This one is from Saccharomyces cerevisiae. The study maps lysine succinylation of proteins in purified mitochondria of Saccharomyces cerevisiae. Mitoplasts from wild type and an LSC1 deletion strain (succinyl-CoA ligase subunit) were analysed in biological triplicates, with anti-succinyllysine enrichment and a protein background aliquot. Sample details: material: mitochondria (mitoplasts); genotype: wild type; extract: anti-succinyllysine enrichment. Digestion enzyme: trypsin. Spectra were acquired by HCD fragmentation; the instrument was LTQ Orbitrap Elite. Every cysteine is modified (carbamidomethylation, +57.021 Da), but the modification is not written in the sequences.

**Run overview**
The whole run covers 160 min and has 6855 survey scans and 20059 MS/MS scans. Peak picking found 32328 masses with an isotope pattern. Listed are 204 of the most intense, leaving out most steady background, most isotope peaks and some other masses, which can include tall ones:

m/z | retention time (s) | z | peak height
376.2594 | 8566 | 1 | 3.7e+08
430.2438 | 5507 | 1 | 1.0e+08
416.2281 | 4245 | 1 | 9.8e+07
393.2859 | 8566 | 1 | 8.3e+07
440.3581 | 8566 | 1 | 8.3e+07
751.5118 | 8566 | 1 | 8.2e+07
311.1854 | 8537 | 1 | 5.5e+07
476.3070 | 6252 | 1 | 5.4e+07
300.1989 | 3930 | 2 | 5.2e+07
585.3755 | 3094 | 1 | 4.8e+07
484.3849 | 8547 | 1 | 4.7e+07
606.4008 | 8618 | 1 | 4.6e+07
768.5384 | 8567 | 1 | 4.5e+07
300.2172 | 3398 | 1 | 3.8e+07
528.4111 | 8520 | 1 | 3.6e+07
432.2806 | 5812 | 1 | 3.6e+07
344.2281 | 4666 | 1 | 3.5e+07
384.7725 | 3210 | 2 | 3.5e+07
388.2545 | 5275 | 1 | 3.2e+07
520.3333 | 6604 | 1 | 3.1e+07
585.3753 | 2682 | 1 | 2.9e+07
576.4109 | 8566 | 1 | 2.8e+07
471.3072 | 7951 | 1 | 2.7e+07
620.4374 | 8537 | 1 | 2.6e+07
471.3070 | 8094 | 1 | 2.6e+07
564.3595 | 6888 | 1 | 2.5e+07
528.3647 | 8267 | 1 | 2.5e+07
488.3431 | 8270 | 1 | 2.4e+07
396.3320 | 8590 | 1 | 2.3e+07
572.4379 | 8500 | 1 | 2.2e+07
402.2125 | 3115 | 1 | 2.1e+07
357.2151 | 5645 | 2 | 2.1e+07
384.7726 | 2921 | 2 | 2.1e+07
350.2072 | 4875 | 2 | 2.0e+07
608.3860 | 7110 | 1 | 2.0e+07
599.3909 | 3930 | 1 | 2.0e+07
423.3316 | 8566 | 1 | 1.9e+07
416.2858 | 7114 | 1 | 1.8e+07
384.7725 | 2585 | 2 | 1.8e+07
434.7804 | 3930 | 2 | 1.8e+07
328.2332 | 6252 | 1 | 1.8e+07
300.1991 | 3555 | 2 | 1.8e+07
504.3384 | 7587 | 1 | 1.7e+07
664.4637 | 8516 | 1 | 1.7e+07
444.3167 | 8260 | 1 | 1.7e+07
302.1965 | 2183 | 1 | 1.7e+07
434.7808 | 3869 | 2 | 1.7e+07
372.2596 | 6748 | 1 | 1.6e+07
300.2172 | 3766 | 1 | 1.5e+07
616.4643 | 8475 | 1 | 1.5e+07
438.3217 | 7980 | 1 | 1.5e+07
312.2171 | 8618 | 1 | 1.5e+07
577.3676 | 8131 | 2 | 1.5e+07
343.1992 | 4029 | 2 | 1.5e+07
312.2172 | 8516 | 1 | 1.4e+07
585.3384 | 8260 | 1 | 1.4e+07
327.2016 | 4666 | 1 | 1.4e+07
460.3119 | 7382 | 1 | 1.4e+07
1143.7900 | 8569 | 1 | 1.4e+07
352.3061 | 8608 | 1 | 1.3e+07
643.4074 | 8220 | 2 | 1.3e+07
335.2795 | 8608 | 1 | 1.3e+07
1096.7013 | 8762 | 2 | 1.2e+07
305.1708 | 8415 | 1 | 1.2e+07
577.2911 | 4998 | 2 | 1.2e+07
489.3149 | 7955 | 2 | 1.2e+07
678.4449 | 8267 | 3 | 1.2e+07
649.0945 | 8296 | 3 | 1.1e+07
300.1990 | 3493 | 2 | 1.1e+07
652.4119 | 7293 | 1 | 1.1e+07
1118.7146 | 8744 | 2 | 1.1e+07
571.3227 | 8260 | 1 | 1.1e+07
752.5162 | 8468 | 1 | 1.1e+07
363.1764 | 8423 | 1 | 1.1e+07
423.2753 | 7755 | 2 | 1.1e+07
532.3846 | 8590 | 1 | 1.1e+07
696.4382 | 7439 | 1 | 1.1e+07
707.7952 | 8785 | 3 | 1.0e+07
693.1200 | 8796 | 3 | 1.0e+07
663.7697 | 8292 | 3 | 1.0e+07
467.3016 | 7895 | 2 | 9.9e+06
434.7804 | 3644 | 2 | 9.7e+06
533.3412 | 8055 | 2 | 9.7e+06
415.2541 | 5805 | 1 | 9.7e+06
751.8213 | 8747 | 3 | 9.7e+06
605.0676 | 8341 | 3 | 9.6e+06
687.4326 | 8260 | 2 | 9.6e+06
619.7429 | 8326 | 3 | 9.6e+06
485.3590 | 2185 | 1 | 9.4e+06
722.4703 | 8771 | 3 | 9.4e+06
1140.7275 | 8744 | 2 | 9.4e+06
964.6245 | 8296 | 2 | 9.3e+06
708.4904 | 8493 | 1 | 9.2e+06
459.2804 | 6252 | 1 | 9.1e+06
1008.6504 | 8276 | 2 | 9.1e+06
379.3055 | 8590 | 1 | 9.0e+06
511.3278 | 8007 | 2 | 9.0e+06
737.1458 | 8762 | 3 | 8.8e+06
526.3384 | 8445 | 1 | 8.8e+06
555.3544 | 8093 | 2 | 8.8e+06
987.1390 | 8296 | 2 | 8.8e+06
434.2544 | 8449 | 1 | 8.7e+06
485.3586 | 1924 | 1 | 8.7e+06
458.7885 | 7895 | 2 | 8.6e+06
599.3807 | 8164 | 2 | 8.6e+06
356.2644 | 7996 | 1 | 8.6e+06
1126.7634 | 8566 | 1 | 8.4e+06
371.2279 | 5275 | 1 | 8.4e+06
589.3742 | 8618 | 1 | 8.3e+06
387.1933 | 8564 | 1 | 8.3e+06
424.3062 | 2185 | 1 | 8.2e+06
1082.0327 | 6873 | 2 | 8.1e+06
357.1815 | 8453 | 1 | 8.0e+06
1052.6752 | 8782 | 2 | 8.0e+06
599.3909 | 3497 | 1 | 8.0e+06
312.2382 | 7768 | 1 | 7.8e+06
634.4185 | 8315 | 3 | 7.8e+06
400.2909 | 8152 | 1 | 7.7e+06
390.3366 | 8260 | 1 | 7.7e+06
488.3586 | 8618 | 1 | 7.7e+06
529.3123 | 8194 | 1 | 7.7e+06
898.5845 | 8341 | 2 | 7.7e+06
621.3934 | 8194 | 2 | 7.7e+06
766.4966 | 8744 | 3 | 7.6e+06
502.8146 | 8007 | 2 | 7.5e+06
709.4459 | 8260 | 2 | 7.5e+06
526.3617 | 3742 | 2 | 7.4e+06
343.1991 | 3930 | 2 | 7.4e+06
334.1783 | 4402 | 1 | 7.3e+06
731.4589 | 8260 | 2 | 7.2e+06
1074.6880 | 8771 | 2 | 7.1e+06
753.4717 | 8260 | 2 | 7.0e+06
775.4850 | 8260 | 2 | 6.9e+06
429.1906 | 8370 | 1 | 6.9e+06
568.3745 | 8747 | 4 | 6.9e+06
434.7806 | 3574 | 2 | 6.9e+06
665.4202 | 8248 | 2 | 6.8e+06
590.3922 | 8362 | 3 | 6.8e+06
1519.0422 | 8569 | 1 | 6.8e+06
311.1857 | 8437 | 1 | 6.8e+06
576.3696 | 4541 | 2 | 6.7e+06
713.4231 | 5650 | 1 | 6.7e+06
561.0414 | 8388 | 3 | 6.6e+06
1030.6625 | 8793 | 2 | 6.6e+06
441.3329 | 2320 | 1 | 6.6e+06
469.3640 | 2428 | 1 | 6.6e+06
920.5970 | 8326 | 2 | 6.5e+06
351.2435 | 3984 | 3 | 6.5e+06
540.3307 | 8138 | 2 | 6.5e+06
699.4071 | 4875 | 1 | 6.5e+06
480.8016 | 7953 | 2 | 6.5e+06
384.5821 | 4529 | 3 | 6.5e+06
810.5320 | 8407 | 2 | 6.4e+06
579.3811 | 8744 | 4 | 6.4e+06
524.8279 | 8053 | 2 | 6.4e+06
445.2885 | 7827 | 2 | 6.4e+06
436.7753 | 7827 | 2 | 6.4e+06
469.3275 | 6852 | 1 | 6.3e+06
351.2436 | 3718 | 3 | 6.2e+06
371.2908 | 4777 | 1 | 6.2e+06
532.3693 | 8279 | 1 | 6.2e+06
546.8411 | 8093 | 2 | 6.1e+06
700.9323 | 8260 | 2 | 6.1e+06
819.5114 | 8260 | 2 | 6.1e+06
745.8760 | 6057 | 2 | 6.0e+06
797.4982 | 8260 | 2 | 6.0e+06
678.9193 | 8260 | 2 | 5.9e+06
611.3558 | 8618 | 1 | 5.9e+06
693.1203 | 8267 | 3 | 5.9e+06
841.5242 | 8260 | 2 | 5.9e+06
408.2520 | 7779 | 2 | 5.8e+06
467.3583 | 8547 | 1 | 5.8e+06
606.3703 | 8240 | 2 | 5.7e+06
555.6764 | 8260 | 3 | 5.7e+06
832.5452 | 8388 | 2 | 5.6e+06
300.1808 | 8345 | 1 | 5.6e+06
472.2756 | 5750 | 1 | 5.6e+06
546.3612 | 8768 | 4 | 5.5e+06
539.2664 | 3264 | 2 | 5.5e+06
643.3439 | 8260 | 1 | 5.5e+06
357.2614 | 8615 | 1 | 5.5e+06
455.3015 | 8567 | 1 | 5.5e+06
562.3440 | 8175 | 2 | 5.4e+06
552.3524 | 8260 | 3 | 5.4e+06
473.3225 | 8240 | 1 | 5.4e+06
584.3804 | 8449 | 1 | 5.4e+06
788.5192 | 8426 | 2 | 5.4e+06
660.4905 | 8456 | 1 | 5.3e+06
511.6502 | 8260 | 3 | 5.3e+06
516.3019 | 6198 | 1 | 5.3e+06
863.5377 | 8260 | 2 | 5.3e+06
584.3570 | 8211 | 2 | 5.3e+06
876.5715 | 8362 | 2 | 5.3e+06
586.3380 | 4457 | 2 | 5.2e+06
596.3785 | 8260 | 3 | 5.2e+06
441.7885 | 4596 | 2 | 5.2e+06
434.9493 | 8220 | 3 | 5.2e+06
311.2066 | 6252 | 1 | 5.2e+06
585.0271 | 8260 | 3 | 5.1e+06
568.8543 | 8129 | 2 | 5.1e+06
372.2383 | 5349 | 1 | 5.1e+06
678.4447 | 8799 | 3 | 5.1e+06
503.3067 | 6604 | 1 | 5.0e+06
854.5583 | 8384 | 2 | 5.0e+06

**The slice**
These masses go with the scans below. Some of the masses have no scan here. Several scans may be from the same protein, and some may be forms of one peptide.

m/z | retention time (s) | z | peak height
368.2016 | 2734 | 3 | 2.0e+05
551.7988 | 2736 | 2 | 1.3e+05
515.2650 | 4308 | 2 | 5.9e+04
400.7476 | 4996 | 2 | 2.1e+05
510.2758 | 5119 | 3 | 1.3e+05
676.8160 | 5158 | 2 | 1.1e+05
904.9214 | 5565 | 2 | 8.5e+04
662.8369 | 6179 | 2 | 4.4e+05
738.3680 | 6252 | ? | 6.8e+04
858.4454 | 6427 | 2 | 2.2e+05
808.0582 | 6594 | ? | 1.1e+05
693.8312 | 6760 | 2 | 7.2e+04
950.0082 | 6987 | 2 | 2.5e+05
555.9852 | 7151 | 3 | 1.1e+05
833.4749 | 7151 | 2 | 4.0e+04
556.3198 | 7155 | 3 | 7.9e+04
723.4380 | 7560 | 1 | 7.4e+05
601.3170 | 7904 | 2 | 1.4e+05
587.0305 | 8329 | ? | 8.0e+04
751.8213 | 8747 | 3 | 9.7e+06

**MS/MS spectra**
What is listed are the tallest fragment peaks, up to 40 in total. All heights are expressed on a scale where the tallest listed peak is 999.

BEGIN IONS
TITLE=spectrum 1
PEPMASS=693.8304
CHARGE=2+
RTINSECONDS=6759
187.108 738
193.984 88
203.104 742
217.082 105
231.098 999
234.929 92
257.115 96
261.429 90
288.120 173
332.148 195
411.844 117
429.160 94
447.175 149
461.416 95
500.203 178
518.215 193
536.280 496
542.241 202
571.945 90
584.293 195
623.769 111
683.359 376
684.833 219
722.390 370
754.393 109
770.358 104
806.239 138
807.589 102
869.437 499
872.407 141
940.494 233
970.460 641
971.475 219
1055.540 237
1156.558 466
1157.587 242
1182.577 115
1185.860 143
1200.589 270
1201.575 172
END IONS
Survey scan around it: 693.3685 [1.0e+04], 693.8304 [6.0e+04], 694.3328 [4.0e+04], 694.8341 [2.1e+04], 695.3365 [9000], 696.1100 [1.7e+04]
Plausible peptides:
* TETDAFGEIHVPA	0.99
Protein: Fumarate hydratase, mitochondrial (FUM1, P08417)
Fragment assignments: y2 at 187.108; a2 at 203.104; int(TD) at 217.082; b2 at 231.098; int(TDA) at 288.120; b3 at 332.148; b4-H2O at 429.160; b4 at 447.175; b5-H2O at 500.203; b5 at 518.215; b10-H2O^2 at 542.241; precursor-H2O^2 at 684.833; y7 at 722.390; y8 at 869.437; y9 at 940.494; y10 at 1055.540; y11 at 1156.558

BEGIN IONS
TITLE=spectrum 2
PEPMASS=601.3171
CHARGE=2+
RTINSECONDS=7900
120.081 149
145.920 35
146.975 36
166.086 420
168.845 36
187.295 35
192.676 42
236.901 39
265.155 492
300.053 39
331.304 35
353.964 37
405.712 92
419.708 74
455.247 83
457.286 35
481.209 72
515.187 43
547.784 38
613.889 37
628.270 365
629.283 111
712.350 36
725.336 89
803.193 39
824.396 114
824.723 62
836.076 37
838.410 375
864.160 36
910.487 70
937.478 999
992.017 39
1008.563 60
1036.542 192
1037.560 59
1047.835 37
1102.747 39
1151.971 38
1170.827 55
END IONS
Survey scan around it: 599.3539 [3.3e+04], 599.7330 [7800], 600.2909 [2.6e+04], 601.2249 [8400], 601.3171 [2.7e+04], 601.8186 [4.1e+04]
Plausible peptides:
* LDDHFPLVVF	0.99
Protein: Fumarate hydratase, mitochondrial (FUM1, P08417)
Fragment assignments: imm. F at 120.081; y1 at 166.086; y2 at 265.155; b7^2 at 419.708; b4 at 481.209; int(DDHF) at 515.187; b5 at 628.270; b7 at 838.410; b8 at 937.478; b9 at 1036.542

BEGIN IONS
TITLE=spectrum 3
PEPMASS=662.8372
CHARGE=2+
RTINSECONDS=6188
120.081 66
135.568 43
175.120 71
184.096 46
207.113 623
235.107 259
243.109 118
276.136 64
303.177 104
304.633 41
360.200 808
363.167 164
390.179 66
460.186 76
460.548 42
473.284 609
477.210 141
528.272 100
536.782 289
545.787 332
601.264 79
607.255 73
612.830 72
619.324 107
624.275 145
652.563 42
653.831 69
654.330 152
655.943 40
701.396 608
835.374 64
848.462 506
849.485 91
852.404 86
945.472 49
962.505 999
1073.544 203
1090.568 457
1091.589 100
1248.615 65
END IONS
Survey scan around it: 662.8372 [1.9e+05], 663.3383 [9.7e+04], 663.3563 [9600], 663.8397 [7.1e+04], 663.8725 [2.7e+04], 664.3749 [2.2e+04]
Plausible peptides:
* SFQNFK[Succinyl]IGGAR	0.99
Protein: Fumarate hydratase, mitochondrial (FUM1, P08417)
Fragment assignments: imm. F at 120.081; y1 at 175.120; a2 at 207.113; b2 at 235.107; int(QN) at 243.109; int(FQ) at 276.136; y3 at 303.177; y4 at 360.200; b3 at 363.167; int(FQN) at 390.179; b4-NH3 at 460.186; y5 at 473.284; b4 at 477.210; y9^2 at 545.787; b5-NH3 at 607.255; y10^2 at 619.324; b5 at 624.275; precursor-H2O^2 at 653.831; precursor-NH3^2 at 654.330; y6 at 701.396; b6-NH3 at 835.374; y7 at 848.462; y8-NH3 at 945.472; y8 at 962.505; y9-NH3 at 1073.544; y9 at 1090.568

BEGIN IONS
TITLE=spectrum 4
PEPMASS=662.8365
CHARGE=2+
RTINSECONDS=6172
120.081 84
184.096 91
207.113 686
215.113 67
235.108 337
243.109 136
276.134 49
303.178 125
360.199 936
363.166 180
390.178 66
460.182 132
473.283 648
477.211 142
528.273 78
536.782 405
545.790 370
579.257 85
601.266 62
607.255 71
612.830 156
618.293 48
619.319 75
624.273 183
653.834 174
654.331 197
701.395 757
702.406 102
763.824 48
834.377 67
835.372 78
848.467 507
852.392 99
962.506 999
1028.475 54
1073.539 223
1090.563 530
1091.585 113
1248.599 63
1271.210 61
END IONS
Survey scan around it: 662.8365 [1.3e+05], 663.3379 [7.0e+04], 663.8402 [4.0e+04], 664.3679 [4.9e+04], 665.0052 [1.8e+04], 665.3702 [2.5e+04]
The same precursor as scan 3 and at about the same time. The peaks in common include that scan's y4, y5, y6, y7, y8, y9, y9^2 and y10^2.
Plausible peptides:
* SFQNFK[Succinyl]IGGAR	0.99
Protein: Fumarate hydratase, mitochondrial (FUM1, P08417)
Fragment assignments: imm. F at 120.081; a2 at 207.113; int(QN-CO) at 215.113; b2 at 235.108; int(QN) at 243.109; int(FQ) at 276.134; y3 at 303.178; y4 at 360.199; b3 at 363.166; int(FQN) at 390.178; b4-NH3 at 460.182; y5 at 473.283; b4 at 477.211; y9^2 at 545.790; b5-NH3 at 607.255; int(QNFK[Succinyl]) at 618.293; y10^2 at 619.319; b5 at 624.273; precursor-H2O^2 at 653.834; precursor-H2O^2 isotope at 654.331; y6 at 701.395; b6-H2O at 834.377; y7 at 848.467; b6 at 852.392; y8 at 962.506; y9-NH3 at 1073.539; y9 at 1090.563

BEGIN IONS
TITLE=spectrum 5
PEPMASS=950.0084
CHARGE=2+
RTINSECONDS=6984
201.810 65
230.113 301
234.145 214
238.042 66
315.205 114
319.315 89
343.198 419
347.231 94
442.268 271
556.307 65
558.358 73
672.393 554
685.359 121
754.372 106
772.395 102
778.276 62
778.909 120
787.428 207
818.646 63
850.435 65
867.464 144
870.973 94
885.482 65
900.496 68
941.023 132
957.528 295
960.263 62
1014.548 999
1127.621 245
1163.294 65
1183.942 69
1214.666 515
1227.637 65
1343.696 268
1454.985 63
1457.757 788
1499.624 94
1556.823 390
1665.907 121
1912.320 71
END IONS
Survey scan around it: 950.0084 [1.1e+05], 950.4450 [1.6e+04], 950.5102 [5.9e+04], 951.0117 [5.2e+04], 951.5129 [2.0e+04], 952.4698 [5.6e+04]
Plausible peptides:
* SAAIVNESLGGLDPK[Succinyl]ISK	0.99
Protein: Fumarate hydratase, mitochondrial (FUM1, P08417)
Fragment assignments: b3 at 230.113; y2 at 234.145; a4 at 315.205; b4 at 343.198; y3 at 347.231; b5 at 442.268; b6 at 556.307; y5 at 672.393; b7 at 685.359; b8-H2O at 754.372; b8 at 772.395; y14^2 at 778.909; y6 at 787.428; b9-H2O at 867.464; y16^2 at 870.973; b9 at 885.482; y7 at 900.496; y8 at 957.528; y9 at 1014.548; y10 at 1127.621; y11 at 1214.666; b13 at 1227.637; y12 at 1343.696; y13 at 1457.757; y14 at 1556.823

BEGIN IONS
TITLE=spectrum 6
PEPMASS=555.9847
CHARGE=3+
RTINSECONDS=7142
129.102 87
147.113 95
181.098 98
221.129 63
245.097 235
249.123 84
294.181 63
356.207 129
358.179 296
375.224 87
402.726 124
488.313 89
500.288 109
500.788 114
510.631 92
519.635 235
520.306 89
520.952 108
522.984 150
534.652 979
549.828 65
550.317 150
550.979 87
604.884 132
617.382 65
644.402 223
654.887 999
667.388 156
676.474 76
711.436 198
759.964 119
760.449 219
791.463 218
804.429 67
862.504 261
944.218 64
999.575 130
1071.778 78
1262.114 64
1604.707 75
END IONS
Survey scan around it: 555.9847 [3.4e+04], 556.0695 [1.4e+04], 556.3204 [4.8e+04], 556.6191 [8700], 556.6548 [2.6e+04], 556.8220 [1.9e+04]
Plausible peptides:
* M[Oxidation]PLPLVHAFGVLK[Succinyl]K	0.99
Protein: Fumarate hydratase, mitochondrial (FUM1, P08417)
Fragment assignments: y1-H2O at 129.102; y1 at 147.113; b2-CH4SO at 181.098; b2 at 245.097; b3-CH4SO at 294.181; b3 at 358.179; y2 at 375.224; b7^2 at 402.726; y3 at 488.313; y8^2 at 500.288; y8^2 isotope at 500.788; precursor-CH4SO^3 at 534.652; y9^2 at 549.828; precursor-NH3^3 at 550.317; y5 at 644.402; y11^2 at 654.887; b6 at 667.388; y12^2 at 711.436; y13^2 at 759.964; y6 at 791.463; b7 at 804.429; y7 at 862.504; y8 at 999.575

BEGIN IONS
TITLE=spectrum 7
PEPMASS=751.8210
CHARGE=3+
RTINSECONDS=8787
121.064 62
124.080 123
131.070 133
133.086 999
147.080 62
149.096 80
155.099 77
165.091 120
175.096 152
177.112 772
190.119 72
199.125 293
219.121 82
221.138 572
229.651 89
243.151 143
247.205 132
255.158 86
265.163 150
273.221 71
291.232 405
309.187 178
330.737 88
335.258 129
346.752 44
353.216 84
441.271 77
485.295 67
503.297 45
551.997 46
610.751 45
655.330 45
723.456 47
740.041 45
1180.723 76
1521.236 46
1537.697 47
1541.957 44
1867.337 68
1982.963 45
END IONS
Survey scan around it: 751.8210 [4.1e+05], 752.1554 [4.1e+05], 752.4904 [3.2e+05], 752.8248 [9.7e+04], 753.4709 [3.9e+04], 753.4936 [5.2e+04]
Plausible peptides: unknown

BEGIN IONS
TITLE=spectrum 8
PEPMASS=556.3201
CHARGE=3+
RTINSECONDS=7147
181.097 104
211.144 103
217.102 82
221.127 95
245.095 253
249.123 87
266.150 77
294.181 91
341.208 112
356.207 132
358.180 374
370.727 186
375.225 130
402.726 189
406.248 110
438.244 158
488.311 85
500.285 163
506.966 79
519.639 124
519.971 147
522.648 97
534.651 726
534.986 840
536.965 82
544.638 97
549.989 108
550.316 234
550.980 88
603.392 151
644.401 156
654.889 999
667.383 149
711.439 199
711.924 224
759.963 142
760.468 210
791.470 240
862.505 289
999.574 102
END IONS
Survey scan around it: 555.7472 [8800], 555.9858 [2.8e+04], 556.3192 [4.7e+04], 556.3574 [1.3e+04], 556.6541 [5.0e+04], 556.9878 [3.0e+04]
Plausible peptides:
* M[Oxidation]PLPLVHAFGVLK[Succinyl]K at M+1	0.70
* other	0.30
Protein: Fumarate hydratase, mitochondrial (FUM1, P08417), if the peptide is right
Fragment assignments: b2-CH4SO at 181.097; int(PL) at 211.144; a2 at 217.102; b2 at 245.095; b3-CH4SO at 294.181; b3 at 358.180; y2 at 375.225; b7^2 at 402.726; b8^2 at 438.244; y3 at 488.311; y8^2 at 500.285; precursor-CH4SO^3 at 534.651; precursor-CH4SO^3 isotope at 534.986; precursor-H2O^3 at 549.989; precursor-NH3^3 at 550.316; b6-CH4SO at 603.392; y5 at 644.401; y11^2 at 654.889; b6 at 667.383; y12^2 at 711.439; y13^2 at 759.963; y13^2 isotope at 760.468; y6 at 791.470; y7 at 862.505; y8 at 999.574

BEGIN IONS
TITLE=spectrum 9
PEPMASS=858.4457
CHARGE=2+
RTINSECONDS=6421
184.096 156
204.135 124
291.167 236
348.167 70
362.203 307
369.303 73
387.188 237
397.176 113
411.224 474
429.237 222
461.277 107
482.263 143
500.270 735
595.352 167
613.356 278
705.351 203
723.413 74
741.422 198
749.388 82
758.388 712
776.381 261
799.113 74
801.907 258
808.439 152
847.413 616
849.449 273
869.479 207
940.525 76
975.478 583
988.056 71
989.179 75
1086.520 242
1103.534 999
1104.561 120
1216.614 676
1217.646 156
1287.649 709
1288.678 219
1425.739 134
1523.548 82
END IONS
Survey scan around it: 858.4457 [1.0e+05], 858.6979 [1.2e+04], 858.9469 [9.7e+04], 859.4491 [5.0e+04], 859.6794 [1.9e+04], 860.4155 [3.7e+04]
Plausible peptides:
* ISK[Succinyl]AIQQAADEVASGK	0.99
Protein: Fumarate hydratase, mitochondrial (FUM1, P08417)
Fragment assignments: y2 at 204.135; y3 at 291.167; y4 at 362.203; int(SK[Succinyl]A) at 387.188; b3-H2O at 411.224; b3 at 429.237; y5 at 461.277; b4-H2O at 482.263; b4 at 500.270; b5-H2O at 595.352; b5 at 613.356; y7 at 705.351; b6-H2O at 723.413; b6 at 741.422; y14-H2O^2 at 749.388; y14^2 at 758.388; y8 at 776.381; y15^2 at 801.907; y9 at 847.413; precursor-H2O^2 at 849.449; b7 at 869.479; b8 at 940.525; y10 at 975.478; y11-NH3 at 1086.520; y11 at 1103.534; y12 at 1216.614; y13 at 1287.649; b13 at 1425.739

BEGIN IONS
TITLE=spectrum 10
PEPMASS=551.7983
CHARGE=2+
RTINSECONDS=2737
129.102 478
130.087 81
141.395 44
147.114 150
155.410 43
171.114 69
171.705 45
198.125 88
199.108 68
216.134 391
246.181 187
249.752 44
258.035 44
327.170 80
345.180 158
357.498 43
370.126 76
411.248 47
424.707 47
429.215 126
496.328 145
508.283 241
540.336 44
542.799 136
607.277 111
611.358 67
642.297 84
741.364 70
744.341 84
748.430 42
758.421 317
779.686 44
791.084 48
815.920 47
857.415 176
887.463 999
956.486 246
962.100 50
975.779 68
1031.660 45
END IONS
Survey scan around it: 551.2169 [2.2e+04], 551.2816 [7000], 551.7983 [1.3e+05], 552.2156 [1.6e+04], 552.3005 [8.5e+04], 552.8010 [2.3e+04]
Plausible peptides:
* SKEFDHIVK	0.99
Protein: Fumarate hydratase, mitochondrial (FUM1, P08417)
Fragment assignments: y1-H2O at 129.102; y1-NH3 at 130.087; y1 at 147.114; b2-H2O at 198.125; b2-NH3 at 199.108; b2 at 216.134; y2 at 246.181; b3-H2O at 327.170; b3 at 345.180; b7^2 at 429.215; y4 at 496.328; y8^2 at 508.283; precursor-H2O^2 at 542.799; b5 at 607.277; y5 at 611.358; b6 at 744.341; y6 at 758.421; b7 at 857.415; y7 at 887.463; b8 at 956.486

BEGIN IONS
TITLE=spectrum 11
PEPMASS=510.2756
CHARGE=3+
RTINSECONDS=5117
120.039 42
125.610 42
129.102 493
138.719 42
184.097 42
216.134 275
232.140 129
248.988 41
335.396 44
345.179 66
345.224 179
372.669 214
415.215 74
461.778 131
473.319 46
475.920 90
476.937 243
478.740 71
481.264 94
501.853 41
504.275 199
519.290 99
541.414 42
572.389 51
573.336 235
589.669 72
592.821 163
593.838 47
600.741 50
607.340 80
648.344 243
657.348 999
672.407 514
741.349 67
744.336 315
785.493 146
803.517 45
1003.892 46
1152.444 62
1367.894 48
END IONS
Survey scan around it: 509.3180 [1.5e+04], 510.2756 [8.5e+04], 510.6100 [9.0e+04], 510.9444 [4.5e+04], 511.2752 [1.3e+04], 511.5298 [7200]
Relative to scan 10, the neutral mass is about 426.22 Da heavier. The peaks in common include scan 10's b2, b3 and b6. Shifted by that mass: scan 10's y1 to 573.336 (y4 here), y2 to 672.407 (y5 here).
Plausible peptides:
* SKEFDHIVK[Succinyl]IGR	0.99
Protein: Fumarate hydratase, mitochondrial (FUM1, P08417)
Fragment assignments: b2 at 216.134; y2 at 232.140; b3 at 345.179; y3 at 345.224; b6^2 at 372.669; y7^2 at 461.778; b8^2 at 478.740; y11^3 at 481.264; precursor-H2O^3 at 504.275; y8^2 at 519.290; y4 at 573.336; y9^2 at 592.821; y10-H2O^2 at 648.344; y10^2 at 657.348; y5 at 672.407; b6 at 744.336; y6 at 785.493

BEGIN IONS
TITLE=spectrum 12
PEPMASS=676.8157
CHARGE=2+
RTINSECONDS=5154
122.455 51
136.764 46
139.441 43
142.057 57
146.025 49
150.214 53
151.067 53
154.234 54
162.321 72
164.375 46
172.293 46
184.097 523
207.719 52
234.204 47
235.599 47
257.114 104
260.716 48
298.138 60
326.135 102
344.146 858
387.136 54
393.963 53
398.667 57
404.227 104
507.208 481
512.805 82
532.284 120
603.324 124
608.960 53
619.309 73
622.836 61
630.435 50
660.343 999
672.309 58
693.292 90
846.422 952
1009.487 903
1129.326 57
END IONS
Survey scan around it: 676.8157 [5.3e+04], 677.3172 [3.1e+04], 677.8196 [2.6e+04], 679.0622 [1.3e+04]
Plausible peptides:
* DK[Succinyl]YWGAQTQR	0.90
Protein: Fumarate hydratase, mitochondrial (FUM1, P08417)
Fragment assignments: b2-H2O at 326.135; b2 at 344.146; y3 at 404.227; b3 at 507.208; y4 at 532.284; y5 at 603.324; y9^2 at 619.309; y6 at 660.343; b4 at 693.292; y7 at 846.422; y8 at 1009.487

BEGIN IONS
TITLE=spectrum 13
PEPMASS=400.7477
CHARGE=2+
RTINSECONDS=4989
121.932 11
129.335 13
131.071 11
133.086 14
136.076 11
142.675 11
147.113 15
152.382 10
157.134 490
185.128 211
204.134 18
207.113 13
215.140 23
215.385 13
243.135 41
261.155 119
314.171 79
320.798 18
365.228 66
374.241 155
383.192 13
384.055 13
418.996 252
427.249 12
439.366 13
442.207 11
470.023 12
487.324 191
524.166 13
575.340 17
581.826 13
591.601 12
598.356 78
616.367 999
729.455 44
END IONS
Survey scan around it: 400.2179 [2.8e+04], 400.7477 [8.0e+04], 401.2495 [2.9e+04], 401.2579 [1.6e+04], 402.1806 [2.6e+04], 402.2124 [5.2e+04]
Plausible peptides:
* AIEILGGK	0.99
Protein: Fumarate hydratase, mitochondrial (FUM1, P08417)
Fragment assignments: y1 at 147.113; a2 at 157.134; b2 at 185.128; y2 at 204.134; int(IE-CO) at 215.140; int(IE) at 243.135; y3 at 261.155; b3 at 314.171; y7^2 at 365.228; y4 at 374.241; b4 at 427.249; y5 at 487.324; y6-H2O at 598.356; y6 at 616.367; y7 at 729.455

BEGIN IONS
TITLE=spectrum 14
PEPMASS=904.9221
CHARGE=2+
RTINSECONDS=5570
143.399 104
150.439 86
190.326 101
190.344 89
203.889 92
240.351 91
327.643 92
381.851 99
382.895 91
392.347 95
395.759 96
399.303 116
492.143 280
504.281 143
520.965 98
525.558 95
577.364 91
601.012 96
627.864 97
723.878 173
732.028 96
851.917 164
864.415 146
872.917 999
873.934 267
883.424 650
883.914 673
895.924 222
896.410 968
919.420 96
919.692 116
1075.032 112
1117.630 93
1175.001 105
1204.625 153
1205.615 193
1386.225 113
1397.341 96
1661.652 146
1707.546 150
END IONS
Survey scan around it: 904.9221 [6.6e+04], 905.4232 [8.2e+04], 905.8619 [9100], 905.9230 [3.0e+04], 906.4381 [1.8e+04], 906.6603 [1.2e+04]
Plausible peptides: not identified

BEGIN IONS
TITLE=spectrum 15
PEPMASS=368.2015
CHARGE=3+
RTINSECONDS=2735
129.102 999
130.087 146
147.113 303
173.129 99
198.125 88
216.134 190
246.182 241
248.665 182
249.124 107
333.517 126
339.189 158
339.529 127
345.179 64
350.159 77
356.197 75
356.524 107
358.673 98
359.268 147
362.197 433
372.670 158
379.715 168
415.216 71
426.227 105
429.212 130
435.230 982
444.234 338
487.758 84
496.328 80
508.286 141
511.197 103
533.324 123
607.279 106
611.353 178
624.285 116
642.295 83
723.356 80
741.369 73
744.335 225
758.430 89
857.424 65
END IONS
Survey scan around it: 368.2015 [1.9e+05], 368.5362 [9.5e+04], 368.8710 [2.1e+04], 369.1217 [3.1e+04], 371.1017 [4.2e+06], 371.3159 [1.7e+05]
Same neutral mass as scan 10, in a different charge state and at about the same time. The peaks in common include scan 10's b7, b7^2, y1, y2, y4, y5, y6 and y8^2.
Plausible peptides:
* SKEFDHIVK	0.99
Protein: Fumarate hydratase, mitochondrial (FUM1, P08417)
Fragment assignments: y1-H2O at 129.102; y1-NH3 at 130.087; y1 at 147.113; b2-H2O at 198.125; b2 at 216.134; y2 at 246.182; y4^2 at 248.665; b3 at 345.179; y3 at 359.268; precursor-H2O^3 at 362.197; b6^2 at 372.670; y6^2 at 379.715; b7^2 at 429.212; y7-H2O^2 at 435.230; y7^2 at 444.234; y4 at 496.328; y8^2 at 508.286; b5 at 607.279; y5 at 611.353; b6 at 744.335; y6 at 758.430; b7 at 857.424

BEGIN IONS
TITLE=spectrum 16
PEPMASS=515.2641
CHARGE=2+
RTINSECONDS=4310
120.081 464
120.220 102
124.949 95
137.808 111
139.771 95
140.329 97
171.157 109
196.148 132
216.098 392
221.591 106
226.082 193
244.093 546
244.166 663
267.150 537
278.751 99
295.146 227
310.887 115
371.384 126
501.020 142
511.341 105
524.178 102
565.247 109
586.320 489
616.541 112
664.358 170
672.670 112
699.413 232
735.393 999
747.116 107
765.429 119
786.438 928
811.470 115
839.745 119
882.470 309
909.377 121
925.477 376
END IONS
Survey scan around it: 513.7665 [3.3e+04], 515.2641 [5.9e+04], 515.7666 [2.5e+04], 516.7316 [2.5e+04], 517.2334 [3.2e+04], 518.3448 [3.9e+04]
Plausible peptides:
* NESLGGLDPK	0.80
* other	0.20
Protein: Fumarate hydratase, mitochondrial (FUM1, P08417), if the peptide is right
Fragment assignments: a2 at 216.098; b2-H2O at 226.082; b2 at 244.093; y2 at 244.166; y6 at 586.320; y8 at 786.438

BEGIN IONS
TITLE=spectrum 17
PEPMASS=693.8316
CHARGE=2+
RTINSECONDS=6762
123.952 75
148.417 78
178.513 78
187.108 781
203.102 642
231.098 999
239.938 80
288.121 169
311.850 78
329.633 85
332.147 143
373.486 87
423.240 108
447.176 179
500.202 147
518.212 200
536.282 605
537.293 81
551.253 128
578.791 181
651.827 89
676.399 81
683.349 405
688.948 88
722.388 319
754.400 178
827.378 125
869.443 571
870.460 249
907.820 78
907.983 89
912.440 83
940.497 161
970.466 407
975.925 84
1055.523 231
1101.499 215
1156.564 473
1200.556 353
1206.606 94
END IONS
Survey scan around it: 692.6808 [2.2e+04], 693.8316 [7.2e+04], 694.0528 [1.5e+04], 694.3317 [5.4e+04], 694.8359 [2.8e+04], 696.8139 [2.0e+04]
The same precursor as scan 1 and at about the same time. Shared peaks include that scan's b4, b5, y2, y7, y8, y9, y10 and y11.
Plausible peptides:
* TETDAFGEIHVPA	0.99
Protein: Fumarate hydratase, mitochondrial (FUM1, P08417)
Fragment assignments: y2 at 187.108; a2 at 203.102; b2 at 231.098; int(TDA) at 288.121; b3 at 332.147; y4 at 423.240; b4 at 447.176; b5-H2O at 500.202; b5 at 518.212; b10^2 at 551.253; y11^2 at 578.791; y7 at 722.388; y8 at 869.443; y9 at 940.497; y10 at 1055.523; b10 at 1101.499; y11 at 1156.564; b11 at 1200.556

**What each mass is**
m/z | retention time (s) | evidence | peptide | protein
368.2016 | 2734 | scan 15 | SKEFDHIVK | FUM1
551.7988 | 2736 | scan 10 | SKEFDHIVK | FUM1
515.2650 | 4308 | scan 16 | NESLGGLDPK (uncertain) | FUM1, if the peptide is right
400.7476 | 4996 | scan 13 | AIEILGGK | FUM1
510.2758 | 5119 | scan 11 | SKEFDHIVK[Succinyl]IGR | FUM1
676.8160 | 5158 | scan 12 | DK[Succinyl]YWGAQTQR | FUM1
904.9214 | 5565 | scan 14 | not assigned | -
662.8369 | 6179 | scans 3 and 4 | SFQNFK[Succinyl]IGGAR | FUM1
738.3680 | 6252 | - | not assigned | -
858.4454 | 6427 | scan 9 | ISK[Succinyl]AIQQAADEVASGK | FUM1
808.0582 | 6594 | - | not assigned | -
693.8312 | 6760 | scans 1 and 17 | TETDAFGEIHVPA | FUM1
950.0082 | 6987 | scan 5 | SAAIVNESLGGLDPK[Succinyl]ISK | FUM1
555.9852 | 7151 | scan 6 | M[Oxidation]PLPLVHAFGVLK[Succinyl]K | FUM1
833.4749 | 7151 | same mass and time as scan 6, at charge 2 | M[Oxidation]PLPLVHAFGVLK[Succinyl]K | FUM1
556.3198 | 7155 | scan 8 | M[Oxidation]PLPLVHAFGVLK[Succinyl]K at M+1 (uncertain) | FUM1, if the peptide is right
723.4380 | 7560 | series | likely an ethoxylated polymer, in a series with steps of C2H4O | -
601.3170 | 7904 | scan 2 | LDDHFPLVVF | FUM1
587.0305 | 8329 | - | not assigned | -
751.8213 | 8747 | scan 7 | likely an ethoxylated polymer, in a series with steps of C2H4O | -

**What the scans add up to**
- Scans 1, 2, 3, 4, 5, 6, 9, 10, 11, 12, 13, 15 and 17: 10 peptides of Fumarate hydratase, mitochondrial (FUM1, P08417). These scans cover residues 30-63, 66-120, 140-147 and 200-211 of its 488 residues. Scans 8 and 16 may belong here too.